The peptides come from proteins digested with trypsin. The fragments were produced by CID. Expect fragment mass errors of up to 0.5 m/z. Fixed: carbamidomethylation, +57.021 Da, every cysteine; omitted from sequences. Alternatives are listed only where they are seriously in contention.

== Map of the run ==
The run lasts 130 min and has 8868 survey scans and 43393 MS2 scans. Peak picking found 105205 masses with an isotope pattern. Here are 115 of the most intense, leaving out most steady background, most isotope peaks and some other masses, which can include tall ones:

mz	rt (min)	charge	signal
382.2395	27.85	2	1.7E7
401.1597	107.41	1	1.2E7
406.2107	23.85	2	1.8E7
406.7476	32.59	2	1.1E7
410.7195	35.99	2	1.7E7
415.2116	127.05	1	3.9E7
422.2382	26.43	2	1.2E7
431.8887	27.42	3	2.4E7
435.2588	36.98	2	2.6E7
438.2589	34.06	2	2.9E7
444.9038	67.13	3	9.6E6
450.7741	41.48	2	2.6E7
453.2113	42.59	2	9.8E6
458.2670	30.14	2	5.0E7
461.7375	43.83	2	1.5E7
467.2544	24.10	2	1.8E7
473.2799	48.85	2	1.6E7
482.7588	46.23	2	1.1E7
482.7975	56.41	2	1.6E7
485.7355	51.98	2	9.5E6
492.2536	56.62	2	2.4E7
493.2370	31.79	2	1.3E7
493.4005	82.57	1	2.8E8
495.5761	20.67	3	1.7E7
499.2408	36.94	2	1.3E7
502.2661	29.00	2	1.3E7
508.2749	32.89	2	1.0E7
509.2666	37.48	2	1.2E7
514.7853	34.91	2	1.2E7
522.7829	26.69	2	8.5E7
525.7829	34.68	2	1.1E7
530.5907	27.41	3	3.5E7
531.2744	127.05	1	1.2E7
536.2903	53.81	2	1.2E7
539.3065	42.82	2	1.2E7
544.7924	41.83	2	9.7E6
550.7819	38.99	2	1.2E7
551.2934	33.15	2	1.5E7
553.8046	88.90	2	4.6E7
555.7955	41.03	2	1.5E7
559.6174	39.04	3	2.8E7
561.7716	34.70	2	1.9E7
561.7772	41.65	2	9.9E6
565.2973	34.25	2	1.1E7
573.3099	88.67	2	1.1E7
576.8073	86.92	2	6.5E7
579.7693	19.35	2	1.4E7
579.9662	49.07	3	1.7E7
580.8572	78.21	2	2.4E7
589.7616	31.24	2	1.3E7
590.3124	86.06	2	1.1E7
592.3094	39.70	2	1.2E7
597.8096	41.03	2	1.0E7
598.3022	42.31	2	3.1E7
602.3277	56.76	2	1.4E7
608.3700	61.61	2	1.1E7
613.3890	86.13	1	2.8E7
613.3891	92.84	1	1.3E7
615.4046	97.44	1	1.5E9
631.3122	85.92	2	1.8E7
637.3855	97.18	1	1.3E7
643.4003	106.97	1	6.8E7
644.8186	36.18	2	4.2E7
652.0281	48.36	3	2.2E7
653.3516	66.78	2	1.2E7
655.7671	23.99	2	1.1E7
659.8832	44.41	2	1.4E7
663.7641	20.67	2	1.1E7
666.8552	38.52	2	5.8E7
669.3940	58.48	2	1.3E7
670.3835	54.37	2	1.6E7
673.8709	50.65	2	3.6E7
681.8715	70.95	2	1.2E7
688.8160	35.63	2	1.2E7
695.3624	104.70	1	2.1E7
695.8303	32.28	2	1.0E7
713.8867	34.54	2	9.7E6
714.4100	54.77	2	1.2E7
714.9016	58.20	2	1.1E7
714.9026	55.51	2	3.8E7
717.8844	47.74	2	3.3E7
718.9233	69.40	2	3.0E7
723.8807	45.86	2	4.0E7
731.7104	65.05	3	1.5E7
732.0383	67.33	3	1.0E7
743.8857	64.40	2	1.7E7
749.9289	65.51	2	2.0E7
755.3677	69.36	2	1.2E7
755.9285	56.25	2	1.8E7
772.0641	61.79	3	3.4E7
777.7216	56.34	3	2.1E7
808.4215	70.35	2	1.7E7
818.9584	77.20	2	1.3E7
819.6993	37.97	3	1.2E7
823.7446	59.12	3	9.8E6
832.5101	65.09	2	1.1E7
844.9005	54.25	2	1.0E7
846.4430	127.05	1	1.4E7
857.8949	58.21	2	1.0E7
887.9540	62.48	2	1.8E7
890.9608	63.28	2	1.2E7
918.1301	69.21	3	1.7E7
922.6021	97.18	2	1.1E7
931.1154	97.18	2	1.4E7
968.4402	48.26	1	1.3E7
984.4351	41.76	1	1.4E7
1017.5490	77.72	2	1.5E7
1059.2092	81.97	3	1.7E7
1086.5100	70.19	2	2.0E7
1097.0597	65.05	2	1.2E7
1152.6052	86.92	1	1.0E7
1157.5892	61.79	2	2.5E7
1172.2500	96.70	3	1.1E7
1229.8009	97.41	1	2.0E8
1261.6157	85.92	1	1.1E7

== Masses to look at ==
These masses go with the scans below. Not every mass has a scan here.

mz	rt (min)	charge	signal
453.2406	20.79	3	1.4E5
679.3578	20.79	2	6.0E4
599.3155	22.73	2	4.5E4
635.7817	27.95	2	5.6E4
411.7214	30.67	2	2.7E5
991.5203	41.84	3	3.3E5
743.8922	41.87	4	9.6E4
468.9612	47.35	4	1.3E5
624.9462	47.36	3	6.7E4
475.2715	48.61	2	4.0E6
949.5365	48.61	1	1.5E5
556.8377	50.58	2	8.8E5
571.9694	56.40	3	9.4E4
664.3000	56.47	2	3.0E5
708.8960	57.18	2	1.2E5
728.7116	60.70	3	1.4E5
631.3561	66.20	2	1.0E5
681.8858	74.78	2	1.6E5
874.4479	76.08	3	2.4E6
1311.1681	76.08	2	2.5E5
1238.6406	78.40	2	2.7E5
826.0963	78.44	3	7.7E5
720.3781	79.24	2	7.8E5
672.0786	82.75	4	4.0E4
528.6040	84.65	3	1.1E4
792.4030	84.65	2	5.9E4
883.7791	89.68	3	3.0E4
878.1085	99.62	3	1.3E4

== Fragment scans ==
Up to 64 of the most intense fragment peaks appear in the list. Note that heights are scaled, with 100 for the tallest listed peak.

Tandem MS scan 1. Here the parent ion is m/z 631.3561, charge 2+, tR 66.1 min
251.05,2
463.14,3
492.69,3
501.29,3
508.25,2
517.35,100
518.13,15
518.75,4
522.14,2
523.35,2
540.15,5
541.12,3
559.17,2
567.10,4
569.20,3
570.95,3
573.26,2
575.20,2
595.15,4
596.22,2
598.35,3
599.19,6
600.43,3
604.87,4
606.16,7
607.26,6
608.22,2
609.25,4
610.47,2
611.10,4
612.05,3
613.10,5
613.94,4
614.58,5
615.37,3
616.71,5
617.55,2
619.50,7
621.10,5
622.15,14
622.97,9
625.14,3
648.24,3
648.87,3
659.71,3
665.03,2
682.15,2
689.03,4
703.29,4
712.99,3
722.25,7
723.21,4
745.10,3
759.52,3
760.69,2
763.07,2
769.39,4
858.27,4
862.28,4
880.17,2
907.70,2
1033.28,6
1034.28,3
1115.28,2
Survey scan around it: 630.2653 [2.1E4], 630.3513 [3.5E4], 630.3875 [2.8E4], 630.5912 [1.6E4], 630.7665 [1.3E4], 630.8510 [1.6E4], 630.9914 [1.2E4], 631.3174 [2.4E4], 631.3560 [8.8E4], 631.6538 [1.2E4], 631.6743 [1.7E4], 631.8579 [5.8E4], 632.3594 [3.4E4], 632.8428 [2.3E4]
Labelled peaks: y5 559.17 | y6 +Y 722.25 | y9^2 +PTI 517.35 | b5 540.15 | b6 +Y 703.29 | b5-18 522.14 | precursor-18^2 622.15 | y6 iso1 723.21
Peptide call: LDPTIYDALIK
Confidence: 40%
Competing matches: none of these (60%)

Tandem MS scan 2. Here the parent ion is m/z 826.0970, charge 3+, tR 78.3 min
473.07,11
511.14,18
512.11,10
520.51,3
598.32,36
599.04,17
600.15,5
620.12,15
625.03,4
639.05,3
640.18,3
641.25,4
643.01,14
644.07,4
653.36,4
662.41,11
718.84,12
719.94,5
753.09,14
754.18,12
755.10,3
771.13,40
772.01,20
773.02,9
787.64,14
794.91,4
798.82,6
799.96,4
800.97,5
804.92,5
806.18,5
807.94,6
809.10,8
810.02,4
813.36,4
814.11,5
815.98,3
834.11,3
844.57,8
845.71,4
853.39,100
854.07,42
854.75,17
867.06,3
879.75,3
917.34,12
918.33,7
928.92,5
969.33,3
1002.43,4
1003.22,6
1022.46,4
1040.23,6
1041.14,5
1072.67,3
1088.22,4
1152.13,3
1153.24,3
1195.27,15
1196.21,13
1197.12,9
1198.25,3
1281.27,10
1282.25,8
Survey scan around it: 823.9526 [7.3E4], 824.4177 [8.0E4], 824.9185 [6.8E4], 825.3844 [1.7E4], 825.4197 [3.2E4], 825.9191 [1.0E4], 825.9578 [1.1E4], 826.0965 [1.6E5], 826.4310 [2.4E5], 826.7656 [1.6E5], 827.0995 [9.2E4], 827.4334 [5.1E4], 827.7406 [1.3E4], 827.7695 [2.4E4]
Labelled peaks: y4 473.07 | y5 +F 620.12 | y7 +DV 834.11 | y10 +PYT 1195.27 | y10^2 598.32 | y11^2 +Q 662.41 | y12^2 +L 718.84 | y14^2 +TA 804.92 | y15^2 +P 853.39 | y16^2 +Q 917.34 | b6 643.01 | b9 +QPT 969.33 | b10 +A 1040.23 | b12 +LQ 1281.27 | b12^2 641.25 | b17^2 928.92 | b18^2 +F 1002.43 | b6-18 625.03 | b7-18 753.09 | b7 or b14^2 771.13 | b6 iso1 644.07 | b10 iso1 1041.14 | y10 iso1 1196.21 | b12 iso1 1282.25
Peptide call: IETADLQPTALQPYTDVFGLQR
Confidence: 90%

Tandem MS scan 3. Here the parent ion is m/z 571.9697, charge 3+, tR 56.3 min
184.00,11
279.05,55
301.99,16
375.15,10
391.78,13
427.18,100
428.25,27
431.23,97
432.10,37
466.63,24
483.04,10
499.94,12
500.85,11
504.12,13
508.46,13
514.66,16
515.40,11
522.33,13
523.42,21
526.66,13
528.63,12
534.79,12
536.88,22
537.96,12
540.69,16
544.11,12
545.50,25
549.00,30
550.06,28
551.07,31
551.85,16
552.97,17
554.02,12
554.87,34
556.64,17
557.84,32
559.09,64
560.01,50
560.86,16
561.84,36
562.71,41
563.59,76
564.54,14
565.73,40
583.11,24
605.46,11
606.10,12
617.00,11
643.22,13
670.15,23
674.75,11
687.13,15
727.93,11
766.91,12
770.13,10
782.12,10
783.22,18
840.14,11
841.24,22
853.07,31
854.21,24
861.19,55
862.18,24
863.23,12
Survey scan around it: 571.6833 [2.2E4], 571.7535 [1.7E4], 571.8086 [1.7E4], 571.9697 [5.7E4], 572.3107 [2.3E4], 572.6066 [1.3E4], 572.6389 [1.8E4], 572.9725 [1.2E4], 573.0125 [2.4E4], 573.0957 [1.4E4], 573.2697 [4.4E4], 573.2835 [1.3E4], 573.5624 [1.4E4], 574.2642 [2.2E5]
Labelled peaks: y3 +SIR 375.15 | y4 +E 504.12 | y7^2 +PFL 431.23 | y10^2 +ANA 559.09 | b7^2 391.78 | b8^2 +A 427.18 | b11^2 +PFL 606.10
Peptide call: RLDDPANAPFLESIR
Confidence: 99%

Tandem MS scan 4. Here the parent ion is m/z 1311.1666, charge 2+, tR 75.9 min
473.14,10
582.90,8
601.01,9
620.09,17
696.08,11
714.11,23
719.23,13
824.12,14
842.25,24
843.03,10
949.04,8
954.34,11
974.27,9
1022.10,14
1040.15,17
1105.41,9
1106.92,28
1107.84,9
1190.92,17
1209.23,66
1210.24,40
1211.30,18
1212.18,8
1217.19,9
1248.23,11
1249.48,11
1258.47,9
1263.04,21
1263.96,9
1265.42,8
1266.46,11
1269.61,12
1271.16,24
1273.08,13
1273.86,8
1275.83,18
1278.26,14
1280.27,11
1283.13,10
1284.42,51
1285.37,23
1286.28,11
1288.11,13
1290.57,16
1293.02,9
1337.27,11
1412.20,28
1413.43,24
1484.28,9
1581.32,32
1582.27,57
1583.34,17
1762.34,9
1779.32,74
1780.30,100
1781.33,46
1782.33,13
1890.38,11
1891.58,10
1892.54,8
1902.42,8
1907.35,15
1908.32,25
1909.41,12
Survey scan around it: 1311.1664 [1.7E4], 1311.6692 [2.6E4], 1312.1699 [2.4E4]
Labelled peaks: y4 473.14 | y5 +F 620.09 | y6 +V 719.23 | y8 +TE 949.04 | y10 +PY 1209.23 | y11 +Q 1337.27 | y13 +PF 1581.32 | y16^2 +QPT 954.34 | b5 601.01 | b6 +I 714.11 | b7 +Q 842.25 | b9 +PT 1040.15 | b11 +PF 1284.42 | b5-18 582.90 | b6-18 696.08 | b7-18 824.12 | b9-18 1022.10 | b11-18 1266.46 | y10 iso1 1210.24 | b11 iso1 1285.37
Peptide call: IETQEIQPTPFQPYTEVFGIQR
Confidence: 99%

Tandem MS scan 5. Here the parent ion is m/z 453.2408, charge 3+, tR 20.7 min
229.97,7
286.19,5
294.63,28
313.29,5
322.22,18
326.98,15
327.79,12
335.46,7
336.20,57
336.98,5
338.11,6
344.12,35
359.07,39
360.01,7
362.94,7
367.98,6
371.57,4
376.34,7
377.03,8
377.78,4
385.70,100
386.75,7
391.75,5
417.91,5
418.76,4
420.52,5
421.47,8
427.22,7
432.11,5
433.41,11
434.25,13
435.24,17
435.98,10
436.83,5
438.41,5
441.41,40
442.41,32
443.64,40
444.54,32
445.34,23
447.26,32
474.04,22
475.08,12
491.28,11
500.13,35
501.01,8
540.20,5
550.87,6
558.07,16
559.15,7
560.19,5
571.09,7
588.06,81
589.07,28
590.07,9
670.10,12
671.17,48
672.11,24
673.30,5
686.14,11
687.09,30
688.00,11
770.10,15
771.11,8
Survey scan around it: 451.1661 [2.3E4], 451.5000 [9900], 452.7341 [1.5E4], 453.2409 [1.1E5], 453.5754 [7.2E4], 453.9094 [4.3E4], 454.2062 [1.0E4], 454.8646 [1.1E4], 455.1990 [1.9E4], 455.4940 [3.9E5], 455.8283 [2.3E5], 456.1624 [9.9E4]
Labelled peaks: y3 +PSR 359.07 | y4 +D 474.04 | y5 +N 588.06 | y5^2 294.63 | y6 +V 687.09 | y6^2 344.12 | b5 558.07 | b6 +L 671.17 | b6^2 336.20 | b7^2 +V 385.70 | b9^2 +ND 500.13 | y6-17 670.10 | b6-18^2 326.98 | b9-18^2 491.28 | b7-17^2 or b7-18^2 377.03 | precursor-18^3 447.26 | y3 iso1 360.01 | b5 iso1 559.15 | y5 iso1 589.07 | b6 iso1 672.11 | y6 iso1 688.00
Peptide call: KAEQTLVNDPSR
Confidence: 90%

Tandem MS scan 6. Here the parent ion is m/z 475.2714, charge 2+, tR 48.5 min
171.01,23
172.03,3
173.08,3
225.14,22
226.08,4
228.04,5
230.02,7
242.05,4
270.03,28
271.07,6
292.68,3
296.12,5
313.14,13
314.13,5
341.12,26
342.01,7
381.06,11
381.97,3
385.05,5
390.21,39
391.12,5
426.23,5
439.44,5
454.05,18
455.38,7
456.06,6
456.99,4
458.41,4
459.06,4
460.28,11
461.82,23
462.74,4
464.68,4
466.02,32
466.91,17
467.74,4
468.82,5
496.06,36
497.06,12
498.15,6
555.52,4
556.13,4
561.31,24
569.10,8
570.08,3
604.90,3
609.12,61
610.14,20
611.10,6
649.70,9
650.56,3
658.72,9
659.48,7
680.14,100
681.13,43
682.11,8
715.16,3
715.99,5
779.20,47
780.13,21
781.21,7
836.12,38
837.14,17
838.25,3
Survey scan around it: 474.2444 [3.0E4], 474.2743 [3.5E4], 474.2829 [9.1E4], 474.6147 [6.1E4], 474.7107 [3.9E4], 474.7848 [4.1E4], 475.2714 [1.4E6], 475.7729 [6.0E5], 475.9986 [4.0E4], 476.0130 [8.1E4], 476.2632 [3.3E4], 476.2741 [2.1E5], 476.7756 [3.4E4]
Labelled peaks: y3 +FSK 381.06 | y4 +D 496.06 | y5 +I 609.12 | y6 +A 680.14 | y7 +V 779.20 | y7^2 390.21 | y8 +G 836.12 | b2 +IG 171.01 | b3 +V 270.03 | b4 +A 341.12 | b5 +I 454.05 | b6 +D 569.10 | a3 242.05 | precursor-18^2 466.02 | y3 iso1 381.97 | y4 iso1 497.06 | b6 iso1 570.08 | y5 iso1 610.14 | y6 iso1 681.13 | y7 iso1 780.13 | y8 iso1 837.14
Peptide call: IGVAIDFSK
Confidence: 99%

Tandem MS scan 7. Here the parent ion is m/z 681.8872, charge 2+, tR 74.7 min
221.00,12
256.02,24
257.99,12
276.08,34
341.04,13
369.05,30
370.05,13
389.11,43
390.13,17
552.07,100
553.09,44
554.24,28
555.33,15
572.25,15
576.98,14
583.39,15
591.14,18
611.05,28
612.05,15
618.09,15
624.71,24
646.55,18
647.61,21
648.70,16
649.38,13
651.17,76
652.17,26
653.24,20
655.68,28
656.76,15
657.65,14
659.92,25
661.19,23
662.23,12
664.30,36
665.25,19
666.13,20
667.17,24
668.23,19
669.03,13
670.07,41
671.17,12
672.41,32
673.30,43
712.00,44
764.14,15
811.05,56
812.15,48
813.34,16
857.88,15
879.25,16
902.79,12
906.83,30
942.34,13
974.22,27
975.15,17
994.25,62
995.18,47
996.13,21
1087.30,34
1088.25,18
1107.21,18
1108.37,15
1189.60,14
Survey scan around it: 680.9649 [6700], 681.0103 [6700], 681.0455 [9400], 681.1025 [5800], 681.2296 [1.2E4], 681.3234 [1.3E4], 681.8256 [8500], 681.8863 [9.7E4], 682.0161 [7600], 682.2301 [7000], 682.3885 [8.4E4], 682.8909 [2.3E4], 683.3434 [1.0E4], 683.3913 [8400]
Labelled peaks: y2 +TR 276.08 | y3 +I 389.11 | y4 +Y 552.07 | y5 +V 651.17 | y6 +I 764.14 | y7 +D 879.25 | y8 +D 994.25 | y9 +L 1107.21 | b3 +AAL 256.02 | b4 +L 369.05 | b7 +DDI 712.00 | b8 +V 811.05 | b9 +Y 974.22 | b10 +I 1087.30 | y2-18 257.99 | a4 341.04 | precursor-18^2 672.41 | y4 iso1 553.09 | y5 iso1 652.17 | b9 iso1 975.15 | y8 iso1 995.18 | b10 iso1 1088.25 | y9 iso1 1108.37
Peptide call: AALLDDIVYITR
Confidence: 99%

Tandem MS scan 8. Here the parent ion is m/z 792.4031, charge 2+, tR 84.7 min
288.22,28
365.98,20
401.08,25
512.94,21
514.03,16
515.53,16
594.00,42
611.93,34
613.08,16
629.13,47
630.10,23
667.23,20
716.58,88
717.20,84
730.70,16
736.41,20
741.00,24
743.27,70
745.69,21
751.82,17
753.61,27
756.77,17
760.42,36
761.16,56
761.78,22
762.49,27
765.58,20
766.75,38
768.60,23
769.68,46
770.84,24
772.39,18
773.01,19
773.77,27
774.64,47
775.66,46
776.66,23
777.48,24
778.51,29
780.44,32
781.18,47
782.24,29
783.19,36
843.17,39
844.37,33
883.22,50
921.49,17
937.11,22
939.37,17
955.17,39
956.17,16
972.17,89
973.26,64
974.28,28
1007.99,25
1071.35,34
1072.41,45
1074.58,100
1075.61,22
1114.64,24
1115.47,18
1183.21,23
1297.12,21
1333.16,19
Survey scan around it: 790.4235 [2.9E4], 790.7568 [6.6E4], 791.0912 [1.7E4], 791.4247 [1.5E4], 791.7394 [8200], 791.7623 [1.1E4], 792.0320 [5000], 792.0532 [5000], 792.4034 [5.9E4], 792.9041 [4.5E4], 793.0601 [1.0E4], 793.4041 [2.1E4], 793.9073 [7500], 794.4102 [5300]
Labelled peaks: y3 +LIR 401.08 | y5 +DL 629.13 | y7 +DV 843.17 | y8 +E 972.17 | y9 +V 1071.35 | y11^2 +DF 667.23 | b3 +SYD 365.98 | b4 +F 512.94 | b5 +V 611.93 | b6 +E 741.00 | b8 +DV 955.17 | b10 +DL 1183.21 | b5-18 594.00 | b8-18 937.11 | precursor-18^2 783.19 | b5 iso1 613.08 | y5 iso1 630.10 | b8 iso1 956.17 | y8 iso1 973.26
Peptide call: SYDFVEDVDLLIR
Confidence: 99%

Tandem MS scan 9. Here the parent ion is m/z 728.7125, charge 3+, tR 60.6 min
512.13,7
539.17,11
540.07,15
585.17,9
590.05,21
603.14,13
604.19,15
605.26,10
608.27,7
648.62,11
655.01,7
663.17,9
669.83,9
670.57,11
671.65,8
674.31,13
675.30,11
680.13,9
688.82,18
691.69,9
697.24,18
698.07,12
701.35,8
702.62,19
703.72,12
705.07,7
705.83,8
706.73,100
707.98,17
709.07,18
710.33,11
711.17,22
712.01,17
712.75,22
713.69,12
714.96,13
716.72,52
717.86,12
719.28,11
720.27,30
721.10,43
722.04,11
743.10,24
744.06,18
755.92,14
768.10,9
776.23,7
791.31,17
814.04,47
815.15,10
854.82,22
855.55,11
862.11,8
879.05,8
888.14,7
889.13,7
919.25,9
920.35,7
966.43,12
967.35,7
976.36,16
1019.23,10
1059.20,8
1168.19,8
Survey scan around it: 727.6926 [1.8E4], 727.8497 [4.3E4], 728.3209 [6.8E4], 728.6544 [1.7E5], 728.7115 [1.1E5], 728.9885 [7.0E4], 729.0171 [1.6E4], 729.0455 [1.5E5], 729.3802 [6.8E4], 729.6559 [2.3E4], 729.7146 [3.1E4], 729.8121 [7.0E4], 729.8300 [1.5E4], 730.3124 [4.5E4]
Labelled peaks: y5 604.19 | y8 +SFQ 966.43 | y11^2 +QSD 648.62 | y13^2 +TL 755.92 | b5 603.14 | b6 +A 674.31 | b15^2 854.82 | b5-18 or y10^2 585.17 | y14^2 or b14^2 791.31 | y8 iso1 967.35
Peptide call: LKDFVATLQSDSFQQEISK
Confidence: 99%

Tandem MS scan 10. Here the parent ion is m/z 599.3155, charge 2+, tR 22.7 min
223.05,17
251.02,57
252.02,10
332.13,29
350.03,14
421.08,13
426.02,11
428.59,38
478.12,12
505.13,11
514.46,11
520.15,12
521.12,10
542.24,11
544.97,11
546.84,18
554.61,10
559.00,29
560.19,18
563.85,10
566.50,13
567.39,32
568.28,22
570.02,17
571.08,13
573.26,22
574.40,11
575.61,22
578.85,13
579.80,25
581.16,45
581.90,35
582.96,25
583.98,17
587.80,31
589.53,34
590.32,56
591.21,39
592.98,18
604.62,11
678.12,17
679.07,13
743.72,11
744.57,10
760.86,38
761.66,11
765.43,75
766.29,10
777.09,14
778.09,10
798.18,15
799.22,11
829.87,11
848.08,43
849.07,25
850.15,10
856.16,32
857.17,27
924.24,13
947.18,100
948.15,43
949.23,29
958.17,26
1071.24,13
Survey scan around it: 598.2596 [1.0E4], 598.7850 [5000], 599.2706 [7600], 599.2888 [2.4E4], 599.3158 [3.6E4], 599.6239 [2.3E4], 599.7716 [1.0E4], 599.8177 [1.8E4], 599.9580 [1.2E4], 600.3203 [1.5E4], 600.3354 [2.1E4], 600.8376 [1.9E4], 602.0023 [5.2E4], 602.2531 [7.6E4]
Labelled peaks: y6 678.12 | y7 +V 777.09 | y8 +A 848.08 | y9 +V 947.18 | b2 +HL 251.02 | b3 +V 350.03 | b4 +A 421.08 | b5 +V 520.15 | b3-18 332.13 | a2 223.05 | precursor-18^2 590.32 | y8 iso1 849.07 | y9 iso1 948.15
Peptide call: HLVAVSTEEGR
Confidence: 99%

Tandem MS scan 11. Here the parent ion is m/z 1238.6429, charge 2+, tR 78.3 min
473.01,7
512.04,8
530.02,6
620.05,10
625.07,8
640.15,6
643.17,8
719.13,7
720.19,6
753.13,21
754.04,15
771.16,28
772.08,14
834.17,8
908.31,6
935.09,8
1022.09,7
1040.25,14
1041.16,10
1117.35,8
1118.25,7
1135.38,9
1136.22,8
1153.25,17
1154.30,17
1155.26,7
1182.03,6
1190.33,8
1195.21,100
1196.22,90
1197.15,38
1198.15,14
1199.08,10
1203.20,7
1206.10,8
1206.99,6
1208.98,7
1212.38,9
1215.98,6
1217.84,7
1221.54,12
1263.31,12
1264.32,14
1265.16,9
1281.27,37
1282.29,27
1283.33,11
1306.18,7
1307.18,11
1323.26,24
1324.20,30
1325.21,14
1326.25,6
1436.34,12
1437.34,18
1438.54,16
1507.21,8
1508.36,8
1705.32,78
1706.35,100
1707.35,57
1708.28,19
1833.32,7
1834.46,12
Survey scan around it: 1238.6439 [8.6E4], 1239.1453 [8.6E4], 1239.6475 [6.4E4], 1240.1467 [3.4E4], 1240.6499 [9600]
Same neutral mass as scan 2, in a different charge state and at about the same time. Shared peaks include scan 2's b6, b10, b12, y4, y5, y7 and y10.
Labelled peaks: y4 473.01 | y5 +F 620.05 | y6 +V 719.13 | y7 +D 834.17 | y8 +T 935.09 | y10 +PY 1195.21 | y11 +Q 1323.26 | y12 +L 1436.34 | y20^2 1117.35 | y21^2 +E 1182.03 | b5 530.02 | b6 +L 643.17 | b7 +Q 771.16 | b10 +PTA 1040.25 | b11 +L 1153.25 | b12 +Q 1281.27 | y11-17 1306.18 | y16-18^2 908.31 | b5-18 512.04 | b6-18 625.07 | b7-18 753.13 | b11-18 1135.38 | b12-18 1263.31 | b12-17 1264.32 | b7 iso1 772.08 | b10 iso1 1041.16 | y10 iso1 1196.22 | b12-17 iso1 1265.16 | b12 iso1 1282.29
Peptide call: IETADLQPTALQPYTDVFGLQR
Confidence: 99%

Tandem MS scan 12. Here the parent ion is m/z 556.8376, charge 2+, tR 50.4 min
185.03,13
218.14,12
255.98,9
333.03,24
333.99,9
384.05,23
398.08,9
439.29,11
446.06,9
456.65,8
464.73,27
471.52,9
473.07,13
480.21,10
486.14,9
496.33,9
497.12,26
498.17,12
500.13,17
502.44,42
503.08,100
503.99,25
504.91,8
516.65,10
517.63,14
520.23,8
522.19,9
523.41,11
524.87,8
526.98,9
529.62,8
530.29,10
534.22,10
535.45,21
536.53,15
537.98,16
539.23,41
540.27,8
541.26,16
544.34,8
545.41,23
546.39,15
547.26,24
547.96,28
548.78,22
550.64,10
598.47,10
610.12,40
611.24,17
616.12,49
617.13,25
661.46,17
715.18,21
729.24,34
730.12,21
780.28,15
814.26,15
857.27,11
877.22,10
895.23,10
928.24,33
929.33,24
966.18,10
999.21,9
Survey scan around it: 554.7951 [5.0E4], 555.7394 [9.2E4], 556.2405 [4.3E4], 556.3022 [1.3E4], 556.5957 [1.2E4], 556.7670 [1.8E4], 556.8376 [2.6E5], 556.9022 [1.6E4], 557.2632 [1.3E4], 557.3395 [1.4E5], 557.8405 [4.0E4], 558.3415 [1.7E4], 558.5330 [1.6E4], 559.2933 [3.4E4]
Labelled peaks: y3 +DAK 333.03 | y4 +L 446.06 | y5 +G 503.08 | y6 +L 616.12 | y7 +L 729.24 | y8 +Q 857.27 | y9 +A 928.24 | y9^2 464.73 | y10^2 +A 500.13 | b2 +IA 185.03 | b3 +A 255.98 | b4 +Q 384.05 | b5 +L 497.12 | b6 +L 610.12 | b8 +GL 780.28 | b5 iso1 498.17 | y5 iso1 503.99 | b6 iso1 611.24 | y6 iso1 617.13 | y7 iso1 730.12 | y9 iso1 929.33
Peptide call: IAAQLLGLDAK
Confidence: 99%

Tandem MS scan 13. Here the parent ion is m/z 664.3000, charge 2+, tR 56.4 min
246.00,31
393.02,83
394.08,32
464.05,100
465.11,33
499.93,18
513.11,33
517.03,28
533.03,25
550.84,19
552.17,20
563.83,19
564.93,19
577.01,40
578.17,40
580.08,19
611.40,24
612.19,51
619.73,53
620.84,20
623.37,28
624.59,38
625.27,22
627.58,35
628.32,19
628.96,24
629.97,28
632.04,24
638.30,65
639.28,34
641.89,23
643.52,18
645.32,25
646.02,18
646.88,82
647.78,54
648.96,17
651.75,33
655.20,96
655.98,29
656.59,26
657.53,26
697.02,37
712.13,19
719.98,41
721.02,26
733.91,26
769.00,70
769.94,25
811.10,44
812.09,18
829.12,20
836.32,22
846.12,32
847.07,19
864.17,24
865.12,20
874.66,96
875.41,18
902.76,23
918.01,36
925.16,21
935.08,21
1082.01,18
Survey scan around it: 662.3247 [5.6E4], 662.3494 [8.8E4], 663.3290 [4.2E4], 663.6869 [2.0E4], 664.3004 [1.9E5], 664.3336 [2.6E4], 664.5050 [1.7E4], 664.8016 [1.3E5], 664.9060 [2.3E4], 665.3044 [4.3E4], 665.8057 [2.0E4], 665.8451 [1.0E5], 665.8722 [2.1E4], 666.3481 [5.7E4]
Labelled peaks: y2 +AR 246.00 | y3 +F 393.02 | y4 +A 464.05 | y7 +FSL 811.10 | y10^2 +DDN 578.17 | b5 517.03 | b8 +FSL 864.17 | b9 +A 935.08 | b5-17 499.93 | b6-18 646.02 | b8-18 846.12 | precursor-18^2 655.20 | y4 iso1 465.11 | y7 iso1 812.09 | b8-18 iso1 847.07
Peptide call: GDDDNFSLAFAR
Confidence: 99%

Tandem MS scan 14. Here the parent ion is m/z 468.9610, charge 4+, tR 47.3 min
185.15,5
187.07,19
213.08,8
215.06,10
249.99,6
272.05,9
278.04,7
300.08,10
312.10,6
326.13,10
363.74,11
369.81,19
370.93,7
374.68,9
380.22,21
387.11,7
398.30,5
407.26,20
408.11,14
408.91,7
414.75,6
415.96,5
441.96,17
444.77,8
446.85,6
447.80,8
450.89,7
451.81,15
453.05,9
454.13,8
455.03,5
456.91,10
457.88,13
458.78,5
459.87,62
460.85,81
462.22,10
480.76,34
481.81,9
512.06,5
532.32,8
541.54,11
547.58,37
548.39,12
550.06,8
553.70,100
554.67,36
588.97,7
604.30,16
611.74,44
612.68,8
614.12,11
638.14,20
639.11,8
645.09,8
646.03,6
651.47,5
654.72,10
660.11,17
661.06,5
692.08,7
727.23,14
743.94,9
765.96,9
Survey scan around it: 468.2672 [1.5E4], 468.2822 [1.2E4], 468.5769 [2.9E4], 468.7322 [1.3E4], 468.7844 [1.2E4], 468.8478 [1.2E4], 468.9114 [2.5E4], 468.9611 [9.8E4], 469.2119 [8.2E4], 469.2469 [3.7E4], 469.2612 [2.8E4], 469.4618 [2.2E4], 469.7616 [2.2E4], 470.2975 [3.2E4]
Labelled peaks: y7^2 407.26 | y8^2 +F 480.76 | y10^2 +DF 611.74 | y12^2 +YT 743.94 | y14^3 +GD 553.70 | b2 +TI 215.06 | b3 +G 272.05 | b4 +D 387.11 | b6 +YT 651.47 | b5-18 532.32 | a2 187.07
Peptide call: TIGDYTDFFSSM[+15.9949]HHAK
Confidence: 90%
Competing matches: TIGDYTDFFSSMHH[+15.9949]AK (5%)
The peaks do not settle the modification site.

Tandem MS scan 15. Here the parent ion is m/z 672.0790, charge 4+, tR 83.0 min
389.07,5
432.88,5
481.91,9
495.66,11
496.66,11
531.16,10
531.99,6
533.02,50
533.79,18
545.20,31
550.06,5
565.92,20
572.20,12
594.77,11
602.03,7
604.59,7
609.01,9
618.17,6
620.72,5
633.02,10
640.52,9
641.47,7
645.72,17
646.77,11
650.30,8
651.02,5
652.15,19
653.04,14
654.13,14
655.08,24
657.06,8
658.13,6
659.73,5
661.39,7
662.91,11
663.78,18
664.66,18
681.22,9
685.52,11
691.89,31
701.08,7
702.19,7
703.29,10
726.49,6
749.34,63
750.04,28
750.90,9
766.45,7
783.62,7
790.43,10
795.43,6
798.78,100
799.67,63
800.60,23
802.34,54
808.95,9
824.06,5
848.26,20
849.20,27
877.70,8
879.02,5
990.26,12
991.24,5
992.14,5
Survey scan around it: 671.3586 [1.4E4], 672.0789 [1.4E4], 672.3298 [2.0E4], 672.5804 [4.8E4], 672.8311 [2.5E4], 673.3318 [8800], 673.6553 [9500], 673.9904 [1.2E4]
Labelled peaks: y11^2 691.89 | y12^2 +D 749.34 | y13^2 +V 798.78 | y13^3 533.02 | y14^2 +V 848.26 | b9^2 545.20 | b10^2 +V 594.77
Peptide call: LFKPFDELVVDFQDFHVDAM[+15.9949]EK
Confidence: 99%

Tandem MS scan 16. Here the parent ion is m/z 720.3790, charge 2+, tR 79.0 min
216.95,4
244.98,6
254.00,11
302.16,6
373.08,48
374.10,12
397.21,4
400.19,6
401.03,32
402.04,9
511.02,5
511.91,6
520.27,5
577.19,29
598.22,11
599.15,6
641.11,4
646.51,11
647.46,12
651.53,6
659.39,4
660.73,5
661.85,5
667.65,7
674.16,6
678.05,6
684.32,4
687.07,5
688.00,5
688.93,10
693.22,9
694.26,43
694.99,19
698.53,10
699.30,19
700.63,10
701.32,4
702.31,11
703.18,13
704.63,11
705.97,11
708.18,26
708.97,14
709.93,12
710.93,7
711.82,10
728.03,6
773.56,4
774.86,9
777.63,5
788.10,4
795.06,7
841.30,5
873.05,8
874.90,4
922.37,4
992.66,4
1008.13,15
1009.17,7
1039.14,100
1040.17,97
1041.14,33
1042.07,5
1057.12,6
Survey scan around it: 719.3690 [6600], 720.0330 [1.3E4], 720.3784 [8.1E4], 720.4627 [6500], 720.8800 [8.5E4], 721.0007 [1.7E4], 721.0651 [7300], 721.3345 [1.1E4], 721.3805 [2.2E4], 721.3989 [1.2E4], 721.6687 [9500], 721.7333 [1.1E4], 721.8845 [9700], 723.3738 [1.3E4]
Labelled peaks: y3 +PQR 400.19 | y5 +FF 694.26 | y6 +T 795.06 | y8 +PF 1039.14 | y8^2 520.27 | y10^2 +GV 598.22 | y11^2 +P 646.51 | b2 +FP 244.98 | b4 +GV 401.03 | b7-18 728.03 | a2 216.95 | a4 373.08 | b4 iso1 402.04
Peptide call: FPGVPFTFFPQR
Confidence: 90%

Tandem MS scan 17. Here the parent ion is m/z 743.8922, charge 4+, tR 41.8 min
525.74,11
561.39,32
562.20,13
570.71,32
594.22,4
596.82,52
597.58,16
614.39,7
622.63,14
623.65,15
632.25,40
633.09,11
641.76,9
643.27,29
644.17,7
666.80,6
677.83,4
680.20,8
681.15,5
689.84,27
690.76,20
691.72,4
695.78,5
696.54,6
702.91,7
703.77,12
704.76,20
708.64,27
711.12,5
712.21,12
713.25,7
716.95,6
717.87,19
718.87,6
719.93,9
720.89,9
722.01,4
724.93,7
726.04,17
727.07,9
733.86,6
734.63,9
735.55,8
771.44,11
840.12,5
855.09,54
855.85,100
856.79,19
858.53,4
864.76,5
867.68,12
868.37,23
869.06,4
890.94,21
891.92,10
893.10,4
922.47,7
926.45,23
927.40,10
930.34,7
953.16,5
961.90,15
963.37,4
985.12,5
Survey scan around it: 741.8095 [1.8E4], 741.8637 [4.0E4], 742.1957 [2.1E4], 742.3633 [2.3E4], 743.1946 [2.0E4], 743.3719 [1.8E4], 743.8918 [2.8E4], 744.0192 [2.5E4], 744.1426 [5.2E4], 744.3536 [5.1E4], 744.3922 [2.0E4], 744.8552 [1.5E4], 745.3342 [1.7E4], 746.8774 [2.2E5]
Labelled peaks: y18^2 771.44 | y20^2 +PA 855.85 | y20^3 570.71 | y21^2 +A 890.94 | y22^2 +A 926.45 | y23^2 +A 961.90 | y32^3 868.37 | b14^2 561.39
Peptide call: LASVPAGGGAVAVAAAPAGGGAAAGGAAAEPAKEEK
Confidence: 90%

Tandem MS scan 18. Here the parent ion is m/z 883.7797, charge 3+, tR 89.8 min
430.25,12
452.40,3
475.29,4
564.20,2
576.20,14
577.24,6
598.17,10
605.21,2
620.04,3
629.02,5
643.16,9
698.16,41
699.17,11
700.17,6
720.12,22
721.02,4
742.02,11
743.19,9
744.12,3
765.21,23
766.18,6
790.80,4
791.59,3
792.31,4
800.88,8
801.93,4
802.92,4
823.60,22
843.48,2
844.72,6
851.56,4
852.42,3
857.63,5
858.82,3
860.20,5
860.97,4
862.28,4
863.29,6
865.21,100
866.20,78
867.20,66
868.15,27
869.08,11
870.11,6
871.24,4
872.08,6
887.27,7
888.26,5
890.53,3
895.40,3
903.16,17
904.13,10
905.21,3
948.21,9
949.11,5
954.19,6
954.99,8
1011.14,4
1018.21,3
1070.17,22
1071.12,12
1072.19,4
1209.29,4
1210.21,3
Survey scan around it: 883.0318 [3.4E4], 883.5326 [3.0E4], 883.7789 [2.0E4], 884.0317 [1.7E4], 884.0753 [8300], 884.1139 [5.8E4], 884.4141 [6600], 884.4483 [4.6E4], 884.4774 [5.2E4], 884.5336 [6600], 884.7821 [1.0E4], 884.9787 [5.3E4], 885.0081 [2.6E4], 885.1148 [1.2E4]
Labelled peaks: y15^2 890.53 | y17^2 +IQ 1011.14
Peptide call: [+27.9949]-IETQEIQPTPFQPYTEVFGIQR
Confidence: 25%
Competing matches: none of these (75%)

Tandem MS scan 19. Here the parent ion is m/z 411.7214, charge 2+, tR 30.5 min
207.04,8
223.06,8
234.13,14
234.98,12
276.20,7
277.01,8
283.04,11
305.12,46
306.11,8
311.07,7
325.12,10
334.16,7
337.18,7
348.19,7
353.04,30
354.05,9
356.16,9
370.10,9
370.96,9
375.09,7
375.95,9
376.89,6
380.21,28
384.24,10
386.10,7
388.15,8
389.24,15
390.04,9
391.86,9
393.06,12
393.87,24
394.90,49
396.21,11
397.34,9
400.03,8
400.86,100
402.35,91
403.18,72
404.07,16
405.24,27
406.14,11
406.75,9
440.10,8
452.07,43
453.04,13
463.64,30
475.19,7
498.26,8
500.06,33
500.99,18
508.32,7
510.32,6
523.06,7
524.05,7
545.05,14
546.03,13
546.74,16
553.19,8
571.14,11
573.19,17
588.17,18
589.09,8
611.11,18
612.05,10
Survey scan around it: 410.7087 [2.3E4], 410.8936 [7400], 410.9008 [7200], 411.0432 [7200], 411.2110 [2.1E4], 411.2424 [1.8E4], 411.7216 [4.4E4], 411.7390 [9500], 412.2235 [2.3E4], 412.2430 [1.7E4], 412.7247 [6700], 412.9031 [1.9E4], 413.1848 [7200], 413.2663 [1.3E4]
Labelled peaks: y2 +SK 234.13 | y3 +A 305.12 | y6 +SVP 588.17 | a2 207.04 | b6-18 or y6-17 571.14
Peptide call: YASVPASK
Confidence: 75%
Competing matches: none of these (25%)

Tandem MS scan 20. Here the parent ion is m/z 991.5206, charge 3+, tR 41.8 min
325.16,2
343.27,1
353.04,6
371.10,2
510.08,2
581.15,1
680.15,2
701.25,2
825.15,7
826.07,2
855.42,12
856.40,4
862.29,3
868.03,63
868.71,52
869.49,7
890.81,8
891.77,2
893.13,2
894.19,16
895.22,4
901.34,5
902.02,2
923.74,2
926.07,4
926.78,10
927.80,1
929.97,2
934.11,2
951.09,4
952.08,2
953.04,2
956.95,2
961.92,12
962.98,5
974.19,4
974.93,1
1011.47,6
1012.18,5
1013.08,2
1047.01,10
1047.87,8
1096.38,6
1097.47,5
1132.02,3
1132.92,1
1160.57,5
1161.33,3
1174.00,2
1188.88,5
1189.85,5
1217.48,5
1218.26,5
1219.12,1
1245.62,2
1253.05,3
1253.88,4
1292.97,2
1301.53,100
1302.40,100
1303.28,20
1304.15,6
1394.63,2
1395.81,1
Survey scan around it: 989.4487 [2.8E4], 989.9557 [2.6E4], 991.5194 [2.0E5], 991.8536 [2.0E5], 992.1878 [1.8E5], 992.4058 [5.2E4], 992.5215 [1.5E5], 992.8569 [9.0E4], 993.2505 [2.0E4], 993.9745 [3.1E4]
The same neutral mass as scan 17, in a different charge state and at about the same time. The peaks in common include that scan's y20^2, y21^2, y22^2, y23^2 and y32^3.
Labelled peaks: y20^2 855.42 | y21^2 +A 890.81 | y22^2 +A 926.78 | y23^2 +A 961.92 | y24^2 +V 1011.47 | y25^2 +A 1047.01 | y27^2 +AV 1132.02 | y28^2 +G 1160.57 | y30^2 +GG 1217.48 | y31^2 +A 1253.05 | y32^2 +P 1301.53 | y32^3 868.03 | b16-18 1245.62
Peptide call: LASVPAGGGAVAVAAAPAGGGAAAGGAAAEPAKEEK
Confidence: 90%

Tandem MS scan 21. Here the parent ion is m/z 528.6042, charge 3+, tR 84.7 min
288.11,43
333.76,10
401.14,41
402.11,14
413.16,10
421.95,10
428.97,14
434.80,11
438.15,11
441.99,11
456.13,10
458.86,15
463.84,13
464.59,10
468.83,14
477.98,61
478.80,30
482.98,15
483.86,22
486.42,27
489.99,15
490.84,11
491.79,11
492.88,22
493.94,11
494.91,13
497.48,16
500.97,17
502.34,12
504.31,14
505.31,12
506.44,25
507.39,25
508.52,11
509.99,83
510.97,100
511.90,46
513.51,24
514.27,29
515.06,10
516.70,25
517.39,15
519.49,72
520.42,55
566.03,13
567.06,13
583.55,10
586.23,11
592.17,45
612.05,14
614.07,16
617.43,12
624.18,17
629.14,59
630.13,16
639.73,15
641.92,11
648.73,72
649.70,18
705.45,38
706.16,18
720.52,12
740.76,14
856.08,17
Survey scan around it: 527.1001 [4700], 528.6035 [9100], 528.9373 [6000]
Same neutral mass as scan 8, in a different charge state and at about the same time. Shared peaks include scan 8's b5, y3 and y5.
Labelled peaks: y2 +IR 288.11 | y3 +L 401.14 | y4 +L 514.27 | y5 +D 629.14 | b5 612.05 | b8^2 +EDV 477.98 | b10^2 +DL 592.17 | b11^2 +L 648.73 | b12^2 +I 705.45 | y3 iso1 402.11 | y5 iso1 630.13
Peptide call: SYDFVEDVDLLIR
Confidence: 99%

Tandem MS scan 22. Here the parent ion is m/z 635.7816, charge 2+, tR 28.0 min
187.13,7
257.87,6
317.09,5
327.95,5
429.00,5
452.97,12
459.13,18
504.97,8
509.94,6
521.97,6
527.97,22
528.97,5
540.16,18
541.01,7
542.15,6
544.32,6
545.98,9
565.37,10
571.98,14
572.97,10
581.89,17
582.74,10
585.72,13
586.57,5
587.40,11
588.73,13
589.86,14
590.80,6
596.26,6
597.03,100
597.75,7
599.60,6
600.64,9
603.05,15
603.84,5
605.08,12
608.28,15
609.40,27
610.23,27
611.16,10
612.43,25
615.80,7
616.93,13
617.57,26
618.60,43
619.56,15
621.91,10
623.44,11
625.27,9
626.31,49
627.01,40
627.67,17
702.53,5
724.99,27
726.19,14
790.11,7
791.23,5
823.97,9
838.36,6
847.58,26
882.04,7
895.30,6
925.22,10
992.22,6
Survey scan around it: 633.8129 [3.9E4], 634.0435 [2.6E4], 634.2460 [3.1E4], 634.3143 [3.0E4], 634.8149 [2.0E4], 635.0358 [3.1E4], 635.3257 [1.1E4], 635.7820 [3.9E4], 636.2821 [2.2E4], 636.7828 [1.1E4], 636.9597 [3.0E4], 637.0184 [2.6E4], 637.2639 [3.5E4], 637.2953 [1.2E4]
Labelled peaks: y3 +YDR 452.97 | y4 +S 540.16 | y7 +INA 838.36 | y8 +S 925.22 | y9^2 +E 527.97 | precursor-18^2 626.31 | y4 iso1 541.01
Peptide call: DTESINASYDR
Confidence: 90%

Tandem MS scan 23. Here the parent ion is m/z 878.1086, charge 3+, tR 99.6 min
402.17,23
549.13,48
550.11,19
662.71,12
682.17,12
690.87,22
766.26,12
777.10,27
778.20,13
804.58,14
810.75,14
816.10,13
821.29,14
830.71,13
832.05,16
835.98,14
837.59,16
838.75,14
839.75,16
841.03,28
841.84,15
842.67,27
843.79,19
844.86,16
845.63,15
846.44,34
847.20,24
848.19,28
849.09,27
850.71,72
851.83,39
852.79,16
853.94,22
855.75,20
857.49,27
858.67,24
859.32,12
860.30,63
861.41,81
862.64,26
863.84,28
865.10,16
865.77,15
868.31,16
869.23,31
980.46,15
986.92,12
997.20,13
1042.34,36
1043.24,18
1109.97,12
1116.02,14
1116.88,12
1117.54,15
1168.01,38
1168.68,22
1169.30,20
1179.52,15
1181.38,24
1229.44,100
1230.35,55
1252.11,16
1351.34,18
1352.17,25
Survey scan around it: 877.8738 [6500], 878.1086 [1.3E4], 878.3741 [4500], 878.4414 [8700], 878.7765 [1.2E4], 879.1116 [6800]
Labelled peaks: y3 +QVR 402.17 | y4 +F 549.13 | y6 +DL 777.10 | y7 +A 848.19 | y11^2 690.87 | y21^2 1168.01 | b7 682.17 | b9 +EG 868.31 | b10 +E 997.20 | b12 +LA 1181.38 | b20^2 1042.34 | b21^2 +F 1116.02 | b23^2 +QV 1229.44 | y4 iso1 550.11 | y6 iso1 778.20
Peptide call: ALLPESAEGELAAVCSWADLFQVR
Confidence: 99%

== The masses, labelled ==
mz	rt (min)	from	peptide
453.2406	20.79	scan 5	KAEQTLVNDPSR
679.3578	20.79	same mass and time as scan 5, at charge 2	KAEQTLVNDPSR
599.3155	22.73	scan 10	HLVAVSTEEGR
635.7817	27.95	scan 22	DTESINASYDR
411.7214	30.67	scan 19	YASVPASK (uncertain)
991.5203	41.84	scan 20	LASVPAGGGAVAVAAAPAGGGAAAGGAAAEPAKEEK
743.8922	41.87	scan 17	LASVPAGGGAVAVAAAPAGGGAAAGGAAAEPAKEEK
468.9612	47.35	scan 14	TIGDYTDFFSSM[+15.9949]HHAK (site uncertain)
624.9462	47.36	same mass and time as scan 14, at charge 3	TIGDYTDFFSSM[+15.9949]HHAK (site uncertain)
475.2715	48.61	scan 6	IGVAIDFSK
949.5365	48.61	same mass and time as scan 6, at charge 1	IGVAIDFSK
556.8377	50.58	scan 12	IAAQLLGLDAK
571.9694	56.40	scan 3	RLDDPANAPFLESIR
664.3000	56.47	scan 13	GDDDNFSLAFAR
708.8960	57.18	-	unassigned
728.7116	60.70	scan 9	LKDFVATLQSDSFQQEISK
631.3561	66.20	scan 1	LDPTIYDALIK (only a guess)
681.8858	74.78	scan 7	AALLDDIVYITR
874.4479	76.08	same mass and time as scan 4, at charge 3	IETQEIQPTPFQPYTEVFGIQR
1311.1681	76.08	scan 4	IETQEIQPTPFQPYTEVFGIQR
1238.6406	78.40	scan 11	IETADLQPTALQPYTDVFGLQR
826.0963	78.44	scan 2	IETADLQPTALQPYTDVFGLQR
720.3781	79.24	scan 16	FPGVPFTFFPQR
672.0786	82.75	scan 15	LFKPFDELVVDFQDFHVDAM[+15.9949]EK
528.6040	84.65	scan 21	SYDFVEDVDLLIR
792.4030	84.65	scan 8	SYDFVEDVDLLIR
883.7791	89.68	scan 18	[+27.9949]-IETQEIQPTPFQPYTEVFGIQR (only a guess)
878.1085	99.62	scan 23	ALLPESAEGELAAVCSWADLFQVR